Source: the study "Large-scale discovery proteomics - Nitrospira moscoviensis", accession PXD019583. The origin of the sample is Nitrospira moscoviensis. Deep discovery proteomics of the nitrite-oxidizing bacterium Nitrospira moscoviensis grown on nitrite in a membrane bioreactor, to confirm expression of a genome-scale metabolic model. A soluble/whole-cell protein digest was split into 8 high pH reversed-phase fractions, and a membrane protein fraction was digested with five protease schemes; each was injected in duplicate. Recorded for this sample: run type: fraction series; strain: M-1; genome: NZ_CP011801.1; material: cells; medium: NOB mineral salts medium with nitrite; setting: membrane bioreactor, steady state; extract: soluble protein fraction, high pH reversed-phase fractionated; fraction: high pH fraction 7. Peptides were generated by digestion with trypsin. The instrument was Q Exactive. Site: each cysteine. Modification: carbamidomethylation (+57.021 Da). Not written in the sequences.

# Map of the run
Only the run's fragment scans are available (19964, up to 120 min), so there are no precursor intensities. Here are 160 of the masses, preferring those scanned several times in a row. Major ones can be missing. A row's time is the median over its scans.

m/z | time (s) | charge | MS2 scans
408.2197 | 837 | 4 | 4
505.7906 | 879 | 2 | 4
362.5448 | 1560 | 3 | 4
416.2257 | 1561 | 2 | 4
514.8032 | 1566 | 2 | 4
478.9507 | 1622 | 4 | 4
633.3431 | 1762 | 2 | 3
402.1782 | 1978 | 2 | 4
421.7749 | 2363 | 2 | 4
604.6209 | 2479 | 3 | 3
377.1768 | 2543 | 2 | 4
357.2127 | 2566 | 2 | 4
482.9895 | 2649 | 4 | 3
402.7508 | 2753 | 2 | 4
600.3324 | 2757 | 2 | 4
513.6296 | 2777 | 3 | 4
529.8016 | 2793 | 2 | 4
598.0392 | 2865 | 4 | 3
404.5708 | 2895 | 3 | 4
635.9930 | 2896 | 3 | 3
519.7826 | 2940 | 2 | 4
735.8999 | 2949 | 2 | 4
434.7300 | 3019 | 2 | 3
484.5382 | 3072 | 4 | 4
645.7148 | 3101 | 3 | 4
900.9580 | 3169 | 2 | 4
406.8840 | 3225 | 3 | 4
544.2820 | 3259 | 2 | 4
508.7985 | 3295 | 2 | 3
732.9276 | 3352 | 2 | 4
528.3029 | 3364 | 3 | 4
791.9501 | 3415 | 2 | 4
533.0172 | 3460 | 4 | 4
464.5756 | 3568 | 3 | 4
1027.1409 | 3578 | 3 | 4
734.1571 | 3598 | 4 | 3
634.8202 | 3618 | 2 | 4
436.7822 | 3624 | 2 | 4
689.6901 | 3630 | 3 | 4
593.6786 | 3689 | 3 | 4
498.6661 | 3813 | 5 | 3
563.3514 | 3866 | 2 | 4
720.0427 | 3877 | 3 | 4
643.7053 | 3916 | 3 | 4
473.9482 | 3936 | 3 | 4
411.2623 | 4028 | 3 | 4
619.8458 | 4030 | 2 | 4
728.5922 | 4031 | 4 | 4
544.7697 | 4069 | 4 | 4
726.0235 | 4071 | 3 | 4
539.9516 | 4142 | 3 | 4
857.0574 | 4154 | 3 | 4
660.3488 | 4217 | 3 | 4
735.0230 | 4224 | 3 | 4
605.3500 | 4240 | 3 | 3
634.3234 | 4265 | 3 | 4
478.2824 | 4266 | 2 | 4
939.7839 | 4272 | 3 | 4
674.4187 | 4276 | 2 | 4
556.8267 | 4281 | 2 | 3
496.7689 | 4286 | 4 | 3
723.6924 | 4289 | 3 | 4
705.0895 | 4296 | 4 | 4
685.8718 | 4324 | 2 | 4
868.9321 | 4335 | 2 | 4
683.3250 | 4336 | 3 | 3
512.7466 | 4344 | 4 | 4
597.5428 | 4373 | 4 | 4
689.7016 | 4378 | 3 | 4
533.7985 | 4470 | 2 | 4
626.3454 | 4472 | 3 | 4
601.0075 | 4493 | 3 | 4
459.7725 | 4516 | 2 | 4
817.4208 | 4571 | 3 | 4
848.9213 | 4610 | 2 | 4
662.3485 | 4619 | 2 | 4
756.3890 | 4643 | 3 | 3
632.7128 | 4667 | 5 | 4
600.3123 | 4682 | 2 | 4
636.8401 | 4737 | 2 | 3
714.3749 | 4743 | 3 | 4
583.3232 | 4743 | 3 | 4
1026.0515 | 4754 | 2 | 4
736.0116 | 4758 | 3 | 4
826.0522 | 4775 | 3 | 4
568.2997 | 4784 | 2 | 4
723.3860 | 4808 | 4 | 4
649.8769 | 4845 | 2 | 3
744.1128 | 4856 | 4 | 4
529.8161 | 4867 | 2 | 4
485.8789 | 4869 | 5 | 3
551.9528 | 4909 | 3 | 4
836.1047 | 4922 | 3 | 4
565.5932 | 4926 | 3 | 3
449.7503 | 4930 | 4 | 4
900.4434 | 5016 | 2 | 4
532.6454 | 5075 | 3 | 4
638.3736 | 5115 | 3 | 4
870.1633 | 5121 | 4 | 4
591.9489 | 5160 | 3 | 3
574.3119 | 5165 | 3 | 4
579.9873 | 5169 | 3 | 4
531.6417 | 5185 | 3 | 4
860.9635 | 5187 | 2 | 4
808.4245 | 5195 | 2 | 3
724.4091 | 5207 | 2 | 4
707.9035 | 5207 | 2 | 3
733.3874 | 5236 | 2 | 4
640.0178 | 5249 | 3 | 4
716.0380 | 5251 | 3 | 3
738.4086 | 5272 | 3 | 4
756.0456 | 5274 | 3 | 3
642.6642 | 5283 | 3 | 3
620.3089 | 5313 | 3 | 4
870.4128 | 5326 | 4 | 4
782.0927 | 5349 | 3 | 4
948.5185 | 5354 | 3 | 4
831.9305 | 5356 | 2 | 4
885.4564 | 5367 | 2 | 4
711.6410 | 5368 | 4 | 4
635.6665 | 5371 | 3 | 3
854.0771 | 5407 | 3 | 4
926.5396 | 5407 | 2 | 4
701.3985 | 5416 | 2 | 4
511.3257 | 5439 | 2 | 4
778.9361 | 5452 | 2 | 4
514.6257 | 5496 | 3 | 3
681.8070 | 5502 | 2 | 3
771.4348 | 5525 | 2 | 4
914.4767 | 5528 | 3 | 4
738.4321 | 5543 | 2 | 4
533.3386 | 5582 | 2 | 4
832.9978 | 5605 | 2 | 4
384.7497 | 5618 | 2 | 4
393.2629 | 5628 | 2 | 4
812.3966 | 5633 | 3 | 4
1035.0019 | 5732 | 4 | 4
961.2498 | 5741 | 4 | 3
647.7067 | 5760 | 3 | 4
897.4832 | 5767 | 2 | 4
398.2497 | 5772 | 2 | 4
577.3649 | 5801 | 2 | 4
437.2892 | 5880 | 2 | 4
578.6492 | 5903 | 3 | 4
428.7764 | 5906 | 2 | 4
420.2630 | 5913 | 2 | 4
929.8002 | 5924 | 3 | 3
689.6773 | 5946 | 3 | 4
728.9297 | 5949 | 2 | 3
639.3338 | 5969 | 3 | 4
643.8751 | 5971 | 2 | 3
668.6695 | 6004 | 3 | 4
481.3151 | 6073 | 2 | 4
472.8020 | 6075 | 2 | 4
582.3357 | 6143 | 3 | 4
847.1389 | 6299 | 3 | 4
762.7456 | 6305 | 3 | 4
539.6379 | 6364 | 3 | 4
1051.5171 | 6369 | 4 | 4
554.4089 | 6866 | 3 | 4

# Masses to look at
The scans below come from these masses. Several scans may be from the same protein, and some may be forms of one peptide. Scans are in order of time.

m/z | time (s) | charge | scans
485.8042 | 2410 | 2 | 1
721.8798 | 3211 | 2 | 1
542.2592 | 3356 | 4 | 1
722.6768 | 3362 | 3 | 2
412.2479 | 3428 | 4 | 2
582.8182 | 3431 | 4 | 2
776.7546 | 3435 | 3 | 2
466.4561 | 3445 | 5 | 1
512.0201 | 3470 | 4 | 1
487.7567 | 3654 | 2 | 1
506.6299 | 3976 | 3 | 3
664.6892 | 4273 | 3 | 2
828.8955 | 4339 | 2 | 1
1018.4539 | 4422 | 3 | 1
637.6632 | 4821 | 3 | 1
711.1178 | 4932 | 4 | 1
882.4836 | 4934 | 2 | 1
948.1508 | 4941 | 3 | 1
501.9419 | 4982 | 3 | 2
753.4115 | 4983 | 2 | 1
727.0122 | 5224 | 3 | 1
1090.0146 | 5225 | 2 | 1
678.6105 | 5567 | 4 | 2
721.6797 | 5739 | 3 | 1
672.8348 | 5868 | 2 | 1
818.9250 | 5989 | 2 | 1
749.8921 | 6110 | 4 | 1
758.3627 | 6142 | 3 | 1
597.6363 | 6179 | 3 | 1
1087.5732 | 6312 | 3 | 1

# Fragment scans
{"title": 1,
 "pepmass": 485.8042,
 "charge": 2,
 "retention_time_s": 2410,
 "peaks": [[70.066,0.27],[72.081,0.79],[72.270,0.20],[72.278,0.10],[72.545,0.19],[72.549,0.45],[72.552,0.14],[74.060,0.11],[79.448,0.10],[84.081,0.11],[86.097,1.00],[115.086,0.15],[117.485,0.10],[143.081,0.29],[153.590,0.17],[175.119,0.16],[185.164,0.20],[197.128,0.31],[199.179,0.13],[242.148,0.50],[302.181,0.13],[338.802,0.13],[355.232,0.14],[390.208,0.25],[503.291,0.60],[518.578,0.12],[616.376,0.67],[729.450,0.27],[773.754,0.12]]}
Assignments: 175.119 -> y1+ | 390.208 -> y4+ | 503.291 -> y5+ | 616.376 -> y6+ | 729.450 -> y7+ | 143.081 -> b2+ | 242.148 -> b3+ | 355.232 -> b4+ | 115.086 -> a2+ | 72.081 -> immonium V | 74.060 -> immonium T | 86.097 -> immonium L/I
Candidate peptides:
* AAVILITGGR: 0.90
* LQLLLSQR: 0.05
Another sequence also explains some of the peaks.
From: sulfate adenylyltransferase (cysNC, A0A0K2G723)

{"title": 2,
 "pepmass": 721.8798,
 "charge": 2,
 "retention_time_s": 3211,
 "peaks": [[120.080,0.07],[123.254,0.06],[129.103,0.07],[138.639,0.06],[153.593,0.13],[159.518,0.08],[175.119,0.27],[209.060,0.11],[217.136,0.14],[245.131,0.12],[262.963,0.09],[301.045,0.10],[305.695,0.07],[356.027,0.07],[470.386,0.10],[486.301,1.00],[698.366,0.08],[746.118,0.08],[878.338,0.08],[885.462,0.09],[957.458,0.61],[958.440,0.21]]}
Assignments: 175.119 -> y1+ | 486.301 -> y4+ | 245.131 -> b2+ | 957.458 -> b8+ | 217.136 -> a2+
Candidate peptides:
* MLAWSRPDPLTR: 0.90
From: Uncharacterized protein (NITMOv2_1432, A0A0K2GAE9)

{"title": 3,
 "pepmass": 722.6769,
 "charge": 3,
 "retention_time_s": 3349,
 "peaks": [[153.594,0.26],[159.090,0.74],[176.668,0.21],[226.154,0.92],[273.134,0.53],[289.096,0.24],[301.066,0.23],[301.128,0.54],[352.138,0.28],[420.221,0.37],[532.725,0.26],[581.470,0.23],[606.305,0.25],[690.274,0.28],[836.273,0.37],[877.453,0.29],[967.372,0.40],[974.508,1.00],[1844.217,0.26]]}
Assignments: 420.221 -> y3+ | 606.305 -> y4+ | 877.453 -> y7+ | 974.508 -> y8+ | 301.128 -> b2+ | 690.274 -> b5+ | 967.372 -> b7+ | 532.725 -> b8++ | 273.134 -> a2+ | 226.154 -> int. PK | 289.096 -> int. CQ | 159.090 -> immonium W
Candidate peptides:
* HYCQTYNPKPGTLWSWK: 0.99
From: Appr-1-p processing enzyme family protein (NITMOv2_0033, A0A0K2G7B8)

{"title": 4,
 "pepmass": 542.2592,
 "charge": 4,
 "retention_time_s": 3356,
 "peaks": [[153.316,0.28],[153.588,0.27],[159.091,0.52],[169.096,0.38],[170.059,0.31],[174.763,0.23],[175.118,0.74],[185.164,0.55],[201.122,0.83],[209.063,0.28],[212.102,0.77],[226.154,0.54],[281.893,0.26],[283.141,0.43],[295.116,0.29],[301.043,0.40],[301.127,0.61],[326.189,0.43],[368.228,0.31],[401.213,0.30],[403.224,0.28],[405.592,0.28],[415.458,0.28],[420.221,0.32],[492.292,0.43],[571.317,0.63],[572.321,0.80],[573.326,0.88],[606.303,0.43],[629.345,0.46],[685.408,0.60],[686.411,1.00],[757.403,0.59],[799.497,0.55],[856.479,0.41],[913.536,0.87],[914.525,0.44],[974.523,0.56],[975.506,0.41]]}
Same neutral mass as scan 3, at another charge and at about the same time. Shared peaks include that scan's b2+, y3+, y4+ and y8+.
Assignments: 420.221 -> y3+ | 606.303 -> y4+ | 974.523 -> y8+ | 301.127 -> b2+ | 295.116 -> b4++ | 159.091 -> immonium W
Candidate peptides:
* HYCQTYNPKPGTLWSWK: 0.90
From: Appr-1-p processing enzyme family protein (NITMOv2_0033, A0A0K2G7B8)

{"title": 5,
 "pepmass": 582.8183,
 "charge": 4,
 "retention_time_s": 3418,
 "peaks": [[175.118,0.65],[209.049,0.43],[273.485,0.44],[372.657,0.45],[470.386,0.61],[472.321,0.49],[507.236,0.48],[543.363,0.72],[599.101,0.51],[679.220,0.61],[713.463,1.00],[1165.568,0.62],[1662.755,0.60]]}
Assignments: 175.118 -> y1+ | 472.321 -> y4+ | 543.363 -> y5+ | 713.463 -> y7+
Candidate peptides:
* AGAIAHGVAPHDDFKQGLALALR: 0.60
From: Appr-1-p processing enzyme family protein (NITMOv2_0033, A0A0K2G7B8), if the peptide is right

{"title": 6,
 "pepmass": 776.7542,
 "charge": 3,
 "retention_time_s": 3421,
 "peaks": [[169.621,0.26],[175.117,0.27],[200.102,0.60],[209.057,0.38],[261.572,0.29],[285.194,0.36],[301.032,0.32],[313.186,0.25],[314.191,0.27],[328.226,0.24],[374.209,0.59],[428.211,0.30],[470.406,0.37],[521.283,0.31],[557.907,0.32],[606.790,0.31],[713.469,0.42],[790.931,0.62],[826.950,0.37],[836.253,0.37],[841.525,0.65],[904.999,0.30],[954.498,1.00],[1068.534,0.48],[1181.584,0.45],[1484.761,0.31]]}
Assignments: 175.117 -> y1+ | 713.469 -> y7+ | 841.525 -> y8+ | 790.931 -> y14++ | 200.102 -> b3+ | 313.186 -> b4+ | 521.283 -> b6+ | 606.790 -> b13++ | 285.194 -> a4+
Candidate peptides:
* AGAIAHGVAPHDDFKQGLALALR: 0.90
From: Appr-1-p processing enzyme family protein (NITMOv2_0033, A0A0K2G7B8)

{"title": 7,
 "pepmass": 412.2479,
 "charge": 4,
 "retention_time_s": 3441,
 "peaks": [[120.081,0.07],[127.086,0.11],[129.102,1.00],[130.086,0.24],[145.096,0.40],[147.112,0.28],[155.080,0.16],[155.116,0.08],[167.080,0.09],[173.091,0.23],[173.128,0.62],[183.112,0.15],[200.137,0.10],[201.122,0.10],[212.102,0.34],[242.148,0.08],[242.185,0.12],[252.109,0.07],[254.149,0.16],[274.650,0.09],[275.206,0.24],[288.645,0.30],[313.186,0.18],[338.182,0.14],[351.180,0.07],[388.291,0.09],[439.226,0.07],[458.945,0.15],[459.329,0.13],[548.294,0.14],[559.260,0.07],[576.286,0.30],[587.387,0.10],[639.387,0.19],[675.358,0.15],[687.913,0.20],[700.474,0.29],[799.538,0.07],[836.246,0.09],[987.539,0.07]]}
Assignments: 147.112 -> y1+ | 275.206 -> y2+ | 388.291 -> y3+ | 459.329 -> y4+ | 587.387 -> y5+ | 700.474 -> y6+ | 799.538 -> y7+ | 639.387 -> y11++ | 687.913 -> y12++ | 458.945 -> y12+++ | 173.091 -> b2+ | 129.102 -> y1-H2O+ | 130.086 -> y1-NH3+ | 155.080 -> b2-H2O+ | 254.149 -> b3-H2O+ | 145.096 -> a2+ | 313.186 -> int. LQA | 351.180 -> int. NHV | 439.226 -> int. PNIN | 576.286 -> int. PNINH | 675.358 -> int. PNINHV
Candidate peptides:
* ATVPNINHVLQALKK: 0.99
From: Appr-1-p processing enzyme family protein (NITMOv2_0033, A0A0K2G7B8)

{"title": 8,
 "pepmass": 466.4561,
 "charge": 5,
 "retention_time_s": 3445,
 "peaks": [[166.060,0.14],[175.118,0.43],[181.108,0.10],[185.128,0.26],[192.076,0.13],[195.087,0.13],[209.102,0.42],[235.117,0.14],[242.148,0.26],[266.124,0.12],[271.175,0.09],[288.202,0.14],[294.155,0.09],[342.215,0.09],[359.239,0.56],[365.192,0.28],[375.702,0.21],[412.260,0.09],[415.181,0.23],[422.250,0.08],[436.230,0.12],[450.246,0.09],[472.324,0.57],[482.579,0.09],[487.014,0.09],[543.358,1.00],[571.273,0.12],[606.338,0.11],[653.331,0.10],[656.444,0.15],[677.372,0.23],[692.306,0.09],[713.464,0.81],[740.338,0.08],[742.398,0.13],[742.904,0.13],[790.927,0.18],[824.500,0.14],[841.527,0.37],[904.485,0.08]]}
Same neutral mass as scan 6, at another charge and at about the same time. The peaks in common include scan 6's y1+, y7+, y8+ and y14++.
Assignments: 175.118 -> y1+ | 288.202 -> y2+ | 359.239 -> y3+ | 472.324 -> y4+ | 543.358 -> y5+ | 656.444 -> y6+ | 713.464 -> y7+ | 841.527 -> y8+ | 742.398 -> y13++ | 790.927 -> y14++ | 904.485 -> y17++ | 677.372 -> b8+ | 271.175 -> y2-NH3+ | 342.215 -> y3-NH3+ | 824.500 -> y8-NH3+ | 181.108 -> int. AH-CO | 185.128 -> int. AI | 195.087 -> int. HG | 209.102 -> int. AH | 235.117 -> int. PH | 242.148 -> int. GAI | 266.124 -> int. AHG | 294.155 -> int. HGV | 365.192 -> int. AHGV | 740.338 -> int. PHDDFK | 742.904 -> y13++ isotope
Candidate peptides:
* AGAIAHGVAPHDDFKQGLALALR: 0.98
From: Appr-1-p processing enzyme family protein (NITMOv2_0033, A0A0K2G7B8)

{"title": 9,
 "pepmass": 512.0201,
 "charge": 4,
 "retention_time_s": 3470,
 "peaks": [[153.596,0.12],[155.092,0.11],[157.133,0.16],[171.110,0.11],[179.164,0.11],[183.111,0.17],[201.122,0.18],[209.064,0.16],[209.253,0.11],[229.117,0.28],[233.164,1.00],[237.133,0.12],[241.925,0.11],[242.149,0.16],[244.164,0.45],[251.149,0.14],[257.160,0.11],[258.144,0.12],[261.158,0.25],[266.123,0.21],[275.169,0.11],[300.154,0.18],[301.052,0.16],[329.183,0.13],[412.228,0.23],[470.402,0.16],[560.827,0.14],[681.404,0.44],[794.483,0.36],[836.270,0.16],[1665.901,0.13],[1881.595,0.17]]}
Assignments: 275.169 -> y2+ | 412.228 -> y3+ | 681.404 -> y6+ | 794.483 -> y7+ | 261.158 -> b2+ | 257.160 -> y2-H2O+ | 258.144 -> y2-NH3+ | 233.164 -> a2+
Candidate peptides:
* FIAM[+15.9949]YGHNTSLLGLVHQK: 0.90
From: Uncharacterized protein (NITMOv2_3779, A0A0K2GGT6)

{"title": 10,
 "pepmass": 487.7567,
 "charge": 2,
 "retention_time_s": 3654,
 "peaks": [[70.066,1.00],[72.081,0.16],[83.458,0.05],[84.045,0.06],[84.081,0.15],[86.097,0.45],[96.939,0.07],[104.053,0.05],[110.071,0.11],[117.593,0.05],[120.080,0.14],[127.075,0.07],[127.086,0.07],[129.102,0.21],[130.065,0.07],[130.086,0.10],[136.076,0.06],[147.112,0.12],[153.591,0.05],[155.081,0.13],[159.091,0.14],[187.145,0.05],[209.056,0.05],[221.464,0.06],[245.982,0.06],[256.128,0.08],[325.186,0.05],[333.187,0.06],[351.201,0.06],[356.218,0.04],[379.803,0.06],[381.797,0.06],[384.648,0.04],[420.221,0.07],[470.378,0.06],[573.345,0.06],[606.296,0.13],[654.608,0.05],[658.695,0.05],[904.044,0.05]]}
Assignments: 147.112 -> y1+ | 333.187 -> y2+ | 420.221 -> y3+ | 606.296 -> y4+ | 155.081 -> b2+ | 256.128 -> b3+ | 129.102 -> y1-H2O+ | 130.086 -> y1-NH3+ | 351.201 -> b4-H2O+ | 127.086 -> a2+ | 70.066 -> immonium P | 84.081 -> immonium K-NH3 | 86.097 -> immonium L/I | 159.091 -> immonium W
Candidate peptides:
* PGTLWSWK: 0.99
From: Appr-1-p processing enzyme family protein (NITMOv2_0033, A0A0K2G7B8)

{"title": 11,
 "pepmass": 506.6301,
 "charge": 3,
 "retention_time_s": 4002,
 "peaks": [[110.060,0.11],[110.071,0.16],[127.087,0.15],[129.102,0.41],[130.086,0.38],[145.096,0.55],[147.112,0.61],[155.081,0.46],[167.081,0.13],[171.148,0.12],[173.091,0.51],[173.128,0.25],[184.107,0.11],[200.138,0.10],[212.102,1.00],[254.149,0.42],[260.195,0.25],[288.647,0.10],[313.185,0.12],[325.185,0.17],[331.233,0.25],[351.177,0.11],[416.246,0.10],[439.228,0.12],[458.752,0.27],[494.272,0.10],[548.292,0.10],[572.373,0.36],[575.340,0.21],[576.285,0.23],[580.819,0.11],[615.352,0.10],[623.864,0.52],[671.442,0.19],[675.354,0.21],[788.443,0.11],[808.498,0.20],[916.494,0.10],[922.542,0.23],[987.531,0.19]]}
Compared with scan 7, the neutral mass is about 128.09 Da lighter. Shared peaks include that scan's b2+ and y1+. Shifted by that mass, divided by the ion's charge: scan 7's y3+ to 260.195 (y2+ here), y4+ to 331.233 (y3+ here), y6+ to 572.373 (y5+ here), y7+ to 671.442 (y6+ here), y11++ to 575.340 (y10++ here).
Assignments: 147.112 -> y1+ | 260.195 -> y2+ | 331.233 -> y3+ | 572.373 -> y5+ | 671.442 -> y6+ | 808.498 -> y7+ | 922.542 -> y8+ | 575.340 -> y10++ | 623.864 -> y11++ | 416.246 -> y11+++ | 173.091 -> b2+ | 129.102 -> y1-H2O+ | 130.086 -> y1-NH3+ | 615.352 -> y11-NH3++ | 155.081 -> b2-H2O+ | 254.149 -> b3-H2O+ | 145.096 -> a2+ | 184.107 -> int. PN-CO | 212.102 -> int. PN | 313.185 -> int. LQA | 325.185 -> int. PNI | 351.177 -> int. NHV | 439.228 -> int. PNIN | 576.285 -> int. PNINH | 675.354 -> int. PNINHV | 110.071 -> immonium H
Candidate peptides:
* ATVPNINHVLQALK: 0.99
From: Appr-1-p processing enzyme family protein (NITMOv2_0033, A0A0K2G7B8)

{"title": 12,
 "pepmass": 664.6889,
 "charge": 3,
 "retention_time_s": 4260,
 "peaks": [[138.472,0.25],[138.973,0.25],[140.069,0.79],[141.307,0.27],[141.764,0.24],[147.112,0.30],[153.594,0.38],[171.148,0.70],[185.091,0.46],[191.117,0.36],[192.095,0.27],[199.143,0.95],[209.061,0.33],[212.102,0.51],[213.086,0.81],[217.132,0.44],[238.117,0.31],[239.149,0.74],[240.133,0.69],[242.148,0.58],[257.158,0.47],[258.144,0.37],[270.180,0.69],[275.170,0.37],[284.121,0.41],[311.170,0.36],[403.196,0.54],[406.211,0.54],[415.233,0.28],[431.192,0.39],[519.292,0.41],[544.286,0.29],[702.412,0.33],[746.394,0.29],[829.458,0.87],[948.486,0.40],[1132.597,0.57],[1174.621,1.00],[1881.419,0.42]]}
Assignments: 147.112 -> y1+ | 275.170 -> y2+ | 406.211 -> y3+ | 519.292 -> y4+ | 829.458 -> y7+ | 415.233 -> y7++ | 1174.621 -> y10+ | 257.158 -> y2-H2O+ | 258.144 -> y2-NH3+ | 213.086 -> b2-H2O+ | 284.121 -> b3-H2O+ | 431.192 -> b4-H2O+ | 311.170 -> int. PNV
Candidate peptides:
* ETAFLQKPFTPNVLMQK: 0.90
From: histidine kinase (NITMOv2_4074, A0A0K2GHM6)

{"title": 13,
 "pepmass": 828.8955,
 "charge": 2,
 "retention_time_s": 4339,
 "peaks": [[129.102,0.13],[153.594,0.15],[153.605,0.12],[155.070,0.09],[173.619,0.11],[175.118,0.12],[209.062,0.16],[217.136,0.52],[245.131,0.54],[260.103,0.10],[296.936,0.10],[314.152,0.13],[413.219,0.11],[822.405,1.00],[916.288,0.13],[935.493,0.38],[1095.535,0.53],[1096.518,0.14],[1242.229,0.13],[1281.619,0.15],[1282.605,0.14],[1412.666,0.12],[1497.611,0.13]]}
Assignments: 175.118 -> y1+ | 822.405 -> y7+ | 935.493 -> y8+ | 1095.535 -> y9+ | 1281.619 -> y11+ | 1412.666 -> y12+ | 245.131 -> b2+ | 217.136 -> a2+
Candidate peptides:
* MLMSVCIPTYGQTR: 0.90
From: Glycosyltransferase 2-like domain-containing protein (NITMOv2_3494, A0A0K2GG15)

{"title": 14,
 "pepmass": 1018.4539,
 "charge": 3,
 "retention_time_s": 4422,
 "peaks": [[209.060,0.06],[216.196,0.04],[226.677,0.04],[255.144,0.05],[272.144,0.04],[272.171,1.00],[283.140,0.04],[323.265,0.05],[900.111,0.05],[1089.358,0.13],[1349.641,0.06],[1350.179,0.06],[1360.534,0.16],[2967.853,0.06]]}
Assignments: 272.171 -> y2+ | 1360.534 -> y14+ | 255.144 -> y2-NH3+
Candidate peptides:
* LDKQFSAFGVGATGGWAPSGGGPCGSCGDPR: 0.60
From: Putative regulatory protein FmdB zinc ribbon domain-containing protein (NITMOv2_2379, A0A0K2GD51), if the peptide is right

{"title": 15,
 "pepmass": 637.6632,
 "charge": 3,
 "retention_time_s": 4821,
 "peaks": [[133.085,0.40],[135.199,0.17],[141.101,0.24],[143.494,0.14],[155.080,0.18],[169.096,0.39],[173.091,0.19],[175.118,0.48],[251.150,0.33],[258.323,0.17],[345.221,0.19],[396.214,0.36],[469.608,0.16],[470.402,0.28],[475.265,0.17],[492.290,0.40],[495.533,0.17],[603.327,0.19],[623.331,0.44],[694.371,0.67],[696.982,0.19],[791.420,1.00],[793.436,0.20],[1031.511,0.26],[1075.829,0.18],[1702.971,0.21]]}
Assignments: 175.118 -> y1+ | 345.221 -> y3+ | 492.290 -> y4+ | 623.331 -> y5+ | 694.371 -> y6+ | 791.420 -> y7+ | 396.214 -> y7++ | 475.265 -> y4-NH3+ | 603.327 -> b6-H2O+ | 1031.511 -> b10-H2O+ | 173.091 -> a2+ | 141.101 -> int. AP-CO | 169.096 -> int. AP | 251.150 -> int. LH
Candidate peptides:
* EAVALHLEGEAPAMFGLR: 0.90
From: HicB-like antitoxin of toxin-antitoxin system domain-containing protein (NITMOv2_4787, A0A0K2GJM5)

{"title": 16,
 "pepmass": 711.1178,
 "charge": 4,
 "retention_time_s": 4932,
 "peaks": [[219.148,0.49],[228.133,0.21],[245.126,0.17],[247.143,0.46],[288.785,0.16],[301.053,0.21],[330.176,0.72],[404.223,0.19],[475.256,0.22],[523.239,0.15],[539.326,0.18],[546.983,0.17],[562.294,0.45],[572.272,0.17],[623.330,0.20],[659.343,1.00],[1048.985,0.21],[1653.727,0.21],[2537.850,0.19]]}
Assignments: 404.223 -> y4+ | 475.256 -> y5+ | 562.294 -> y6+ | 659.343 -> y7+ | 330.176 -> y7++ | 247.143 -> b2+ | 245.126 -> y2-NH3+ | 219.148 -> a2+ | 228.133 -> int. NL
Candidate peptides:
* VFVDSDLEHKGNLNLLSMGLPSAAASR: 0.60
From: histidine kinase (NITMOv2_4074, A0A0K2GHM6), if the peptide is right

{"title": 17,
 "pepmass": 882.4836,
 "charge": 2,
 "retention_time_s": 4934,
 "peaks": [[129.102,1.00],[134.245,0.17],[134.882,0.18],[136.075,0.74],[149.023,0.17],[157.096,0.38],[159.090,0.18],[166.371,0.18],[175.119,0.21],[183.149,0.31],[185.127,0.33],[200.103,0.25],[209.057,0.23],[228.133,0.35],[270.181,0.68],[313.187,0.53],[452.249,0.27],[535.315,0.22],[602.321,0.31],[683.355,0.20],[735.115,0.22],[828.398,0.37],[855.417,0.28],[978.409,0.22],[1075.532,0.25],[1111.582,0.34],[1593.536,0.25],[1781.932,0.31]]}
Assignments: 855.417 -> y7+ | 1111.582 -> y10+ | 157.096 -> b2+ | 270.181 -> b3+ | 452.249 -> b5-NH3+ | 129.102 -> a2+ | 185.127 -> int. LA | 200.103 -> int. AQ | 313.187 -> int. LAQ | 136.075 -> immonium Y
Candidate peptides:
* GVLAQAIGAKPTFQYSI: 0.90
From: sulfate adenylyltransferase (cysNC, A0A0K2G723)

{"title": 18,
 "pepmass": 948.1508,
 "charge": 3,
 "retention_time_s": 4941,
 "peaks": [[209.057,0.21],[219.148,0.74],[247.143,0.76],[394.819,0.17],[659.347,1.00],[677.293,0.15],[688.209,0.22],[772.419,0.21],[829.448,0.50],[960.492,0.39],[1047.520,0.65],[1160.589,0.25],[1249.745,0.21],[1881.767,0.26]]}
Assignments: 659.347 -> y7+ | 772.419 -> y8+ | 829.448 -> y9+ | 960.492 -> y10+ | 1047.520 -> y11+ | 1160.589 -> y12+ | 247.143 -> b2+ | 219.148 -> a2+
Candidate peptides:
* VFVDSDLEHKGNLNLLSMGLPSAAASR isolated at M+1: 0.45
* VFVDSDLEHKGN[+0.9840]LNLLSMGLPSAAASR: 0.25
* VFVDSDLEHKGNLN[+0.9840]LLSMGLPSAAASR: 0.20
The extra dalton could be deamidation or an isotope peak.
From: histidine kinase (NITMOv2_4074, A0A0K2GHM6)

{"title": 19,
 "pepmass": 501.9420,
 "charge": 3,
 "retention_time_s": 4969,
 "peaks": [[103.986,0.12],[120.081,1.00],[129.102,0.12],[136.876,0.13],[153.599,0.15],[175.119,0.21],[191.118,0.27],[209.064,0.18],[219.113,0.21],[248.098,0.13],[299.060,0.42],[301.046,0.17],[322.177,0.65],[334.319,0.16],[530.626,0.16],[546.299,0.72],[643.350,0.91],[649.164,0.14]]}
Assignments: 175.119 -> y1+ | 546.299 -> y5+ | 643.350 -> y6+ | 322.177 -> y6++ | 219.113 -> b2+ | 191.118 -> a2+ | 120.081 -> immonium F
Candidate peptides:
* AFSTILDIPGSLNR: 0.90
From: Uncharacterized protein (NITMOv2_3779, A0A0K2GGT6)

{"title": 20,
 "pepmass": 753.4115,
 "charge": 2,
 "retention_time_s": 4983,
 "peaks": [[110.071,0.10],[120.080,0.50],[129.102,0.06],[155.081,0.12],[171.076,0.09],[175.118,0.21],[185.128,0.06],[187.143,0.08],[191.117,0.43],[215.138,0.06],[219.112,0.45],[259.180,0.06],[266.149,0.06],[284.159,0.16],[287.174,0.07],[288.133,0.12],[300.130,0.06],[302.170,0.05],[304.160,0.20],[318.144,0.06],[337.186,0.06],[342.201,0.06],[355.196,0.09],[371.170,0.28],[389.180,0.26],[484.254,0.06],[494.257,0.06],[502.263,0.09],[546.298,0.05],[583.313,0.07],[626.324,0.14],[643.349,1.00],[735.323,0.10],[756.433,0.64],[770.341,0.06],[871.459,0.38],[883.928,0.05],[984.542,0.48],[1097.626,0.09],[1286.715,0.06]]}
Assignments: 175.118 -> y1+ | 546.298 -> y5+ | 643.349 -> y6+ | 756.433 -> y7+ | 871.459 -> y8+ | 984.542 -> y9+ | 1097.626 -> y10+ | 219.112 -> b2+ | 626.324 -> y6-NH3+ | 288.133 -> b3-H2O+ | 389.180 -> b4-H2O+ | 502.263 -> b5-H2O+ | 191.117 -> a2+ | 155.081 -> int. PG | 187.143 -> int. TI-CO | 215.138 -> int. TI | 284.159 -> int. STI-H2O | 302.170 -> int. STI | 342.201 -> int. ILD | 355.196 -> int. IPGS | 120.080 -> immonium F
Candidate peptides:
* AFSTILDIPGSLNR isolated at M+2: 0.99
From: Uncharacterized protein (NITMOv2_3779, A0A0K2GGT6)

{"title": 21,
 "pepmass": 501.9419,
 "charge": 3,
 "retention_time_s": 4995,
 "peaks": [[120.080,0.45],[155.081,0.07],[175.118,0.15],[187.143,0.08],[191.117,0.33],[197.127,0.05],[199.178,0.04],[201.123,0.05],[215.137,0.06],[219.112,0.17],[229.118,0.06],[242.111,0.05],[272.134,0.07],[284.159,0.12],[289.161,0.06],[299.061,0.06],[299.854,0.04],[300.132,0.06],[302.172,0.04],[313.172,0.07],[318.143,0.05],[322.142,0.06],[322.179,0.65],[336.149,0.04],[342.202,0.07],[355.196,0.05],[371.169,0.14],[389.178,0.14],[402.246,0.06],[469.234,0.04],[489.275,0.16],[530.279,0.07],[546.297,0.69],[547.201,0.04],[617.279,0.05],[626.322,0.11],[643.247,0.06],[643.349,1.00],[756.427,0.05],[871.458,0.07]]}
Same precursor as scan 19 and at about the same time. Shared peaks include scan 19's b2+, y1+, y5+, y6+ and y6++.
Assignments: 175.118 -> y1+ | 289.161 -> y2+ | 402.246 -> y3+ | 489.275 -> y4+ | 546.297 -> y5+ | 643.349 -> y6+ | 322.179 -> y6++ | 756.427 -> y7+ | 871.458 -> y8+ | 219.112 -> b2+ | 272.134 -> y2-NH3+ | 626.322 -> y6-NH3+ | 313.172 -> y6-H2O++ | 389.178 -> b4-H2O+ | 191.117 -> a2+ | 155.081 -> int. PG | 187.143 -> int. TI-CO | 197.127 -> int. TI-H2O | 201.123 -> int. SL | 215.137 -> int. TI | 229.118 -> int. LD | 242.111 -> int. PGS | 284.159 -> int. STI-H2O | 302.172 -> int. STI | 342.202 -> int. ILD | 355.196 -> int. IPGS | 120.080 -> immonium F
Candidate peptides:
* AFSTILDIPGSLNR: 0.99
From: Uncharacterized protein (NITMOv2_3779, A0A0K2GGT6)

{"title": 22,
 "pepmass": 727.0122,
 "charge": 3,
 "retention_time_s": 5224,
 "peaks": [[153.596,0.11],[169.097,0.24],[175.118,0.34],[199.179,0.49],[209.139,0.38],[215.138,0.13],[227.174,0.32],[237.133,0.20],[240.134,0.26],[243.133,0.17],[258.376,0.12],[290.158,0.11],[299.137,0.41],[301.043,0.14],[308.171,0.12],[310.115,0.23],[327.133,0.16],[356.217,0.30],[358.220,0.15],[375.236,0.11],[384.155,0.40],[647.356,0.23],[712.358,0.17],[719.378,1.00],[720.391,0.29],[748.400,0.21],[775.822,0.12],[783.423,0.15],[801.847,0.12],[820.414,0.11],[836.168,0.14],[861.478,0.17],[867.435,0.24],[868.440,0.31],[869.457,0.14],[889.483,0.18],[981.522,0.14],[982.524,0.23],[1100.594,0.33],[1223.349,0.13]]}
Assignments: 175.118 -> y1+ | 719.378 -> y6+ | 889.483 -> y8+ | 327.133 -> b2+ | 384.155 -> b3+ | 299.137 -> a2+
Candidate peptides:
* YYGFPGGSINSM[+15.9949]GLPNLGYR: 0.90
From: Dihydroorotate dehydrogenase (pyrD, A0A0K2G972)

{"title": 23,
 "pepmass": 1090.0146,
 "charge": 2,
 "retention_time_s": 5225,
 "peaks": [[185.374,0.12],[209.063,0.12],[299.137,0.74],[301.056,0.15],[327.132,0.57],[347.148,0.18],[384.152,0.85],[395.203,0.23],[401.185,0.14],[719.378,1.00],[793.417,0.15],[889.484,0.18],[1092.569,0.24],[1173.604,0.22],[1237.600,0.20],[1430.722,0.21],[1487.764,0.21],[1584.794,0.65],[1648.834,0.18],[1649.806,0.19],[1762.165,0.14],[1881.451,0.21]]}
The same neutral mass as scan 22, at another charge and at about the same time. The peaks in common include that scan's b2+, b3+, y6+ and y8+.
Assignments: 395.203 -> y3+ | 719.378 -> y6+ | 889.484 -> y8+ | 1237.600 -> y11+ | 327.132 -> b2+ | 384.152 -> b3+ | 1430.722 -> y14-CH4SO+ | 299.137 -> a2+
Candidate peptides:
* YYGFPGGSINSM[+15.9949]GLPNLGYR: 0.90
From: Dihydroorotate dehydrogenase (pyrD, A0A0K2G972)

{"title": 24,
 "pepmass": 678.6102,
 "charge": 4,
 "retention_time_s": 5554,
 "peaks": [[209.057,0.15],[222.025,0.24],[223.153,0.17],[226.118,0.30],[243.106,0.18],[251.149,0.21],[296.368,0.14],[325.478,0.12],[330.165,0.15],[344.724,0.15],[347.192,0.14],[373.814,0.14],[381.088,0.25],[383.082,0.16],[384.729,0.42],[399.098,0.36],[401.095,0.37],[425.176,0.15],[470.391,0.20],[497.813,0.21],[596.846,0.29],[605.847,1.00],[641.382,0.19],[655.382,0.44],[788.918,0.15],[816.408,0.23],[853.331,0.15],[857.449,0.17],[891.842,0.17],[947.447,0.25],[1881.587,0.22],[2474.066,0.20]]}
Assignments: 347.192 -> y3+ | 816.408 -> y8+ | 947.447 -> y9+ | 251.149 -> b2+ | 384.729 -> b7++ | 497.813 -> b9++ | 605.847 -> b11++ | 655.382 -> b12++ | 330.165 -> y3-NH3+ | 596.846 -> b11-H2O++ | 223.153 -> a2+ | 226.118 -> int. PQ
Candidate peptides:
* HLGPIHLLLTDVVMPQMSGPEVAEK: 0.90
From: histidine kinase (NITMOv2_4074, A0A0K2GHM6)

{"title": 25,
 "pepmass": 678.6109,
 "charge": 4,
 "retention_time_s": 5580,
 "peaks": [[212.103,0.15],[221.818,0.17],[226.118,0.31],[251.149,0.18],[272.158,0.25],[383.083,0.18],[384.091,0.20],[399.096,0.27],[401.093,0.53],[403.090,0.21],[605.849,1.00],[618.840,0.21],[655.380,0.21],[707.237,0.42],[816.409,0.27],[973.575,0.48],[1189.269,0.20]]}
The same precursor as scan 24 and at about the same time. Shared peaks include that scan's b2+, b11++ and y8+.
Assignments: 816.409 -> y8+ | 251.149 -> b2+ | 655.380 -> b6+ | 605.849 -> b11++
Candidate peptides:
* HLGPIHLLLTDVVMPQMSGPEVAEK: 0.60
From: histidine kinase (NITMOv2_4074, A0A0K2GHM6), if the peptide is right

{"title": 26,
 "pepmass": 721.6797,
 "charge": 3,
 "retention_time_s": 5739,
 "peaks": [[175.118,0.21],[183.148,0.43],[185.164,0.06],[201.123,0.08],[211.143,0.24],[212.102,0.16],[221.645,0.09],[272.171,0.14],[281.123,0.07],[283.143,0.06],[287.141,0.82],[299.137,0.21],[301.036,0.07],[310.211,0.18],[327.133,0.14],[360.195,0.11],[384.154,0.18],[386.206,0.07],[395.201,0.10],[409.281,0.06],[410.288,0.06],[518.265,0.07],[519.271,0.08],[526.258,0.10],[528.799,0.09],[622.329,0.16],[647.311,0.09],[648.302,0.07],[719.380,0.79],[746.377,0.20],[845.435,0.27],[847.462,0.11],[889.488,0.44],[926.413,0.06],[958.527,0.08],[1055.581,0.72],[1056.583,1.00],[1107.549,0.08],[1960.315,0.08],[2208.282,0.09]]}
Against scan 23, the neutral mass is about 16.00 Da lighter. Shared peaks include that scan's b2+, b3+, y3+, y6+ and y8+.
Assignments: 175.118 -> y1+ | 395.201 -> y3+ | 622.329 -> y5+ | 719.380 -> y6+ | 360.195 -> y6++ | 889.488 -> y8+ | 1107.549 -> y10+ | 327.133 -> b2+ | 384.154 -> b3+ | 299.137 -> a2+ | 212.102 -> int. PGG | 526.258 -> int. PGGSIN
Candidate peptides:
* YYGFPGGSINSMGLPNLGYR: 0.90
From: Dihydroorotate dehydrogenase (pyrD, A0A0K2G972)

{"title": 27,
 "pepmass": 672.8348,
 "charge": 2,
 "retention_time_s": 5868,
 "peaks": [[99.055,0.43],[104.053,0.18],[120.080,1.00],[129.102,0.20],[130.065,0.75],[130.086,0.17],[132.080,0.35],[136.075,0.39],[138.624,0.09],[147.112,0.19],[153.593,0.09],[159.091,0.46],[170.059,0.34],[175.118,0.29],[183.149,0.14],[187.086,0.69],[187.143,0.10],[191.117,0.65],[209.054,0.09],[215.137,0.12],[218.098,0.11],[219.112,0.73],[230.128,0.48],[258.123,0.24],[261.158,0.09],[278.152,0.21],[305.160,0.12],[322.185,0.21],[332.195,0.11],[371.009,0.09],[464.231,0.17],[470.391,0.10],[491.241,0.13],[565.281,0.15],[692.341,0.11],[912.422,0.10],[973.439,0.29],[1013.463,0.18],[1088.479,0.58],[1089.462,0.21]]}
Assignments: 147.112 -> y1+ | 278.152 -> y2+ | 464.231 -> y3+ | 692.341 -> y5+ | 912.422 -> y7+ | 1013.463 -> y8+ | 219.112 -> b2+ | 332.195 -> b3+ | 129.102 -> y1-H2O+ | 130.086 -> y1-NH3+ | 191.117 -> a2+ | 187.143 -> int. LT-CO | 215.137 -> int. LT | 261.158 -> int. FL | 104.053 -> immonium M | 120.080 -> immonium F | 136.075 -> immonium Y | 159.091 -> immonium W
Candidate peptides:
* AFLTGYLDWMK: 0.99
From: histidine kinase (NITMOv2_4074, A0A0K2GHM6)

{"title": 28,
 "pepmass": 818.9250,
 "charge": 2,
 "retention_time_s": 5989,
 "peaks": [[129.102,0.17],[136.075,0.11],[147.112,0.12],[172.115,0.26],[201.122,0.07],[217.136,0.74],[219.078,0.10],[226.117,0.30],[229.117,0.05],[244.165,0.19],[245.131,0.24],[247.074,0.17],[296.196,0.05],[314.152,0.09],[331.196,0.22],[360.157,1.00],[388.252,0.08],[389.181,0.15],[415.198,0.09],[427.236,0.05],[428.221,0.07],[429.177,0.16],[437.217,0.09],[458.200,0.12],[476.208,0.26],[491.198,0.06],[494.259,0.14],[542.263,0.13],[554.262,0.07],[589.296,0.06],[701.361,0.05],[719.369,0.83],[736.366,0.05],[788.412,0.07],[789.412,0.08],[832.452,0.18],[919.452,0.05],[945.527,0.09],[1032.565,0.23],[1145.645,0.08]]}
Assignments: 147.112 -> y1+ | 244.165 -> y2+ | 331.196 -> y3+ | 494.259 -> y4+ | 719.369 -> y6+ | 832.452 -> y7+ | 945.527 -> y8+ | 1032.565 -> y9+ | 1145.645 -> y10+ | 245.131 -> b2+ | 360.157 -> b3+ | 491.198 -> b4+ | 129.102 -> y1-H2O+ | 701.361 -> y6-H2O+ | 217.136 -> a2+ | 201.122 -> int. LS | 219.078 -> int. DM-CO | 226.117 -> int. PQ | 229.117 -> int. ID | 247.074 -> int. DM | 389.181 -> int. PQY | 476.208 -> int. PQYS | 136.075 -> immonium Y
Candidate peptides:
* MIDMLSLLPQYSPK isolated at M+1: 0.90
From: DNA-directed RNA polymerase subunit omega (rpoZ, A0A0K2GC18)
Apparently also in the isolation window: KMDTFIHYAVGAAQMAVDDAGLK, charge 3, m/z 818.07; its peaks: 388.252 -> y4+ | 736.366 -> b6+ | 788.412 -> y8+ | 919.452 -> y9+

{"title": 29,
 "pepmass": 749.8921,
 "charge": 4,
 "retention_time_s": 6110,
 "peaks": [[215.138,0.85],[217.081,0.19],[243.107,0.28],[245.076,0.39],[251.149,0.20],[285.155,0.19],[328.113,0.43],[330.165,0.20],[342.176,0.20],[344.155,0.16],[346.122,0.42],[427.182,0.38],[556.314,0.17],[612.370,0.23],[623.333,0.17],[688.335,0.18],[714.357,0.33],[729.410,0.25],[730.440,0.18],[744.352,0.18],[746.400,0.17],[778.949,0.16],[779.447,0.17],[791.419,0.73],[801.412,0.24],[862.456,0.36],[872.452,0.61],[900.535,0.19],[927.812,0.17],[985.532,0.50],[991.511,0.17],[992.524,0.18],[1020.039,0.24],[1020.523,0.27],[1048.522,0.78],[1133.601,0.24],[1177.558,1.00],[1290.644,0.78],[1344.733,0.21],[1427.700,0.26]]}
Assignments: 623.333 -> y5+ | 791.419 -> y7+ | 862.456 -> y8+ | 991.511 -> y9+ | 1048.522 -> y10+ | 1177.558 -> y11+ | 1290.644 -> y12+ | 1427.700 -> y13+ | 714.357 -> y13++ | 1020.039 -> y19++ | 1133.601 -> y21++ | 927.812 -> y26+++ | 215.138 -> b2+ | 330.165 -> b3+ | 217.081 -> int. DE-CO | 245.076 -> int. DE | 251.149 -> int. LH | 285.155 -> int. VAN | 328.113 -> int. DET-H2O | 346.122 -> int. DET
Candidate peptides:
* TIDETVANLKEAVALHLEGEAPAMFGLR isolated at M+1: 0.90
From: HicB-like antitoxin of toxin-antitoxin system domain-containing protein (NITMOv2_4787, A0A0K2GJM5)

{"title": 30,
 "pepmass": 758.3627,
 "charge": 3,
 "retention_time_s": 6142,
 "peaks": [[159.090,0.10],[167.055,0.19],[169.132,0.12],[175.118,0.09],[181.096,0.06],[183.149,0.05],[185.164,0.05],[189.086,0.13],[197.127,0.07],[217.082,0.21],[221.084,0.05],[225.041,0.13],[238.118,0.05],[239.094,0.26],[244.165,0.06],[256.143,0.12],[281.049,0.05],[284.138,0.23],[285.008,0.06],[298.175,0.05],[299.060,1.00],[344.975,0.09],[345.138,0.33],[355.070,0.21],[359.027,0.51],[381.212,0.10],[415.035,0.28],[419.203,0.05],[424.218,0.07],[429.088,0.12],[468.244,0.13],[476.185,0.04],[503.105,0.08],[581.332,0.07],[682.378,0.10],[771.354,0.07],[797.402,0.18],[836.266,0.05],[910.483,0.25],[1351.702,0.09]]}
Assignments: 381.212 -> y3+ | 468.244 -> y4+ | 581.332 -> y5+ | 682.378 -> y6+ | 797.402 -> y7+ | 910.483 -> y8+ | 1351.702 -> y13+ | 217.082 -> b2+ | 345.138 -> b3+ | 476.185 -> b4+ | 189.086 -> a2+ | 298.175 -> int. PTV | 159.090 -> immonium W
Candidate peptides:
* SEQMPWYSGPTVLDTLSSFK: 0.99
From: sulfate adenylyltransferase (cysNC, A0A0K2G723)

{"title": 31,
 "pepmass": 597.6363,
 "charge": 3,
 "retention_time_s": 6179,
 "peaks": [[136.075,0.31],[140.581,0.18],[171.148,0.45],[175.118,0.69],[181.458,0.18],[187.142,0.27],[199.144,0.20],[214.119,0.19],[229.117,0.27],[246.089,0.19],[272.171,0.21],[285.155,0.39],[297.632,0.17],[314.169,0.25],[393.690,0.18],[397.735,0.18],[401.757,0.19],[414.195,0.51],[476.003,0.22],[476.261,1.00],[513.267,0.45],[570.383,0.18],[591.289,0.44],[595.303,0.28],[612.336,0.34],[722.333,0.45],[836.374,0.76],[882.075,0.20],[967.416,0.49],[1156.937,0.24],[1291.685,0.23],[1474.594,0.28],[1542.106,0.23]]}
Assignments: 175.118 -> y1+ | 476.261 -> y4+ | 591.289 -> y5+ | 722.333 -> y6+ | 836.374 -> y7+ | 967.416 -> y8+ | 199.144 -> b2+ | 314.169 -> b3+ | 612.336 -> b6+ | 595.303 -> b6-NH3+ | 171.148 -> a2+ | 229.117 -> int. DL | 246.089 -> int. MN | 285.155 -> int. NAV | 414.195 -> int. DLNA
Candidate peptides:
* VVDLNAVIMNMDGMLR: 0.99
From: histidine kinase (NITMOv2_4074, A0A0K2GHM6)

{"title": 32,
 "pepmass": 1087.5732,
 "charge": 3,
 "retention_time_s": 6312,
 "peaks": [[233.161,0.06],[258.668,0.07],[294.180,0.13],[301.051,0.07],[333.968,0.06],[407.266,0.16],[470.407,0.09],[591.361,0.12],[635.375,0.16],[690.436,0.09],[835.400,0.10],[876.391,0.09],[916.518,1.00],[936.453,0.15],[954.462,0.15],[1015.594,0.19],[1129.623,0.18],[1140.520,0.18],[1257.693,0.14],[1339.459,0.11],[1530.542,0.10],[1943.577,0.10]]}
Assignments: none
Candidate peptides: no confident match

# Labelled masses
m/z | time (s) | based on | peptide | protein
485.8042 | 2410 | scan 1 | AAVILITGGR | cysNC
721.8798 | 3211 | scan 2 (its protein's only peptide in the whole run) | MLAWSRPDPLTR | Uncharacterized protein (A0A0K2GAE9) (rests on one peptide)
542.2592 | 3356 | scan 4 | HYCQTYNPKPGTLWSWK | Appr-1-p processing enzyme family protein (A0A0K2G7B8)
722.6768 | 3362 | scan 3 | HYCQTYNPKPGTLWSWK | Appr-1-p processing enzyme family protein (A0A0K2G7B8)
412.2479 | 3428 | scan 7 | ATVPNINHVLQALKK | Appr-1-p processing enzyme family protein (A0A0K2G7B8)
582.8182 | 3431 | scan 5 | AGAIAHGVAPHDDFKQGLALALR (uncertain) | Appr-1-p processing enzyme family protein (A0A0K2G7B8), if the peptide is right
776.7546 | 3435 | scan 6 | AGAIAHGVAPHDDFKQGLALALR | Appr-1-p processing enzyme family protein (A0A0K2G7B8)
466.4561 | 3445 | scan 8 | AGAIAHGVAPHDDFKQGLALALR | Appr-1-p processing enzyme family protein (A0A0K2G7B8)
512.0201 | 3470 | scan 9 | FIAM[+15.9949]YGHNTSLLGLVHQK | Uncharacterized protein (A0A0K2GGT6)
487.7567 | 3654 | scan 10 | PGTLWSWK | Appr-1-p processing enzyme family protein (A0A0K2G7B8)
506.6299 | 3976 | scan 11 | ATVPNINHVLQALK | Appr-1-p processing enzyme family protein (A0A0K2G7B8)
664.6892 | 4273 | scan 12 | ETAFLQKPFTPNVLMQK | histidine kinase (A0A0K2GHM6)
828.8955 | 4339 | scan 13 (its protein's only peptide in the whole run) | MLMSVCIPTYGQTR | Glycosyltransferase 2-like domain-containing protein (A0A0K2GG15) (rests on one peptide)
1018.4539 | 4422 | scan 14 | LDKQFSAFGVGATGGWAPSGGGPCGSCGDPR (uncertain) | Putative regulatory protein FmdB zinc ribbon domain-containing protein (A0A0K2GD51), if the peptide is right
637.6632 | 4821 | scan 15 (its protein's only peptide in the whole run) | EAVALHLEGEAPAMFGLR | HicB-like antitoxin of toxin-antitoxin system domain-containing protein (A0A0K2GJM5) (rests on one peptide)
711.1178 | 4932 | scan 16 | VFVDSDLEHKGNLNLLSMGLPSAAASR (uncertain) | histidine kinase (A0A0K2GHM6), if the peptide is right
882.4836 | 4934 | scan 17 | GVLAQAIGAKPTFQYSI | cysNC
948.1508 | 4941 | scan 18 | VFVDSDLEHKGNLNLLSMGLPSAAASR isolated at M+1 (uncertain) | histidine kinase (A0A0K2GHM6)
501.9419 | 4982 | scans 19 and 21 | AFSTILDIPGSLNR | Uncharacterized protein (A0A0K2GGT6)
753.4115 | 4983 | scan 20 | AFSTILDIPGSLNR isolated at M+2 | Uncharacterized protein (A0A0K2GGT6)
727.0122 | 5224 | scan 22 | YYGFPGGSINSM[+15.9949]GLPNLGYR | pyrD
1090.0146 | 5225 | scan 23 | YYGFPGGSINSM[+15.9949]GLPNLGYR | pyrD
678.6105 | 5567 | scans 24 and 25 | HLGPIHLLLTDVVMPQMSGPEVAEK | histidine kinase (A0A0K2GHM6)
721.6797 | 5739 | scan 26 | YYGFPGGSINSMGLPNLGYR | pyrD
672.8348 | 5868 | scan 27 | AFLTGYLDWMK | histidine kinase (A0A0K2GHM6)
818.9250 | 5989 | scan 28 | MIDMLSLLPQYSPK isolated at M+1 | rpoZ
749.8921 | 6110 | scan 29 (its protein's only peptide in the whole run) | TIDETVANLKEAVALHLEGEAPAMFGLR isolated at M+1 | HicB-like antitoxin of toxin-antitoxin system domain-containing protein (A0A0K2GJM5) (rests on one peptide)
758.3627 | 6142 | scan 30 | SEQMPWYSGPTVLDTLSSFK | cysNC
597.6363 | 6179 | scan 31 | VVDLNAVIMNMDGMLR | histidine kinase (A0A0K2GHM6)
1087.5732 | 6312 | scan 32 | unknown | -

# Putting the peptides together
- Scans 1, 17 and 30: 3 peptides of sulfate adenylyltransferase (cysNC, A0A0K2G723). These scans cover residues 199-218, 456-465 and 600-616 of its 616 residues.
- Scans 3, 4, 6, 7, 8, 10 and 11: 5 peptides of Appr-1-p processing enzyme family protein (NITMOv2_0033, A0A0K2G7B8). These scans cover residues 14-36, 48-64 and 90-104 of its 161 residues. Scan 5 may belong here too.
- Scans 9, 19, 20 and 21: 2 peptides of Uncharacterized protein (NITMOv2_3779, A0A0K2GGT6). These scans cover residues 138-155 and 172-185 of its 256 residues.
- Scans 12, 18, 24, 27 and 31: 5 peptides of histidine kinase (NITMOv2_4074, A0A0K2GHM6). These scans cover residues 90-100, 222-248, 731-746, 954-978 and 1007-1023 of its 1034 residues. Scans 16 and 25 may belong here too.
- Scans 15 and 29: 2 peptides of HicB-like antitoxin of toxin-antitoxin system domain-containing protein (NITMOv2_4787, A0A0K2GJM5). These scans cover residues 35-62 of its 81 residues.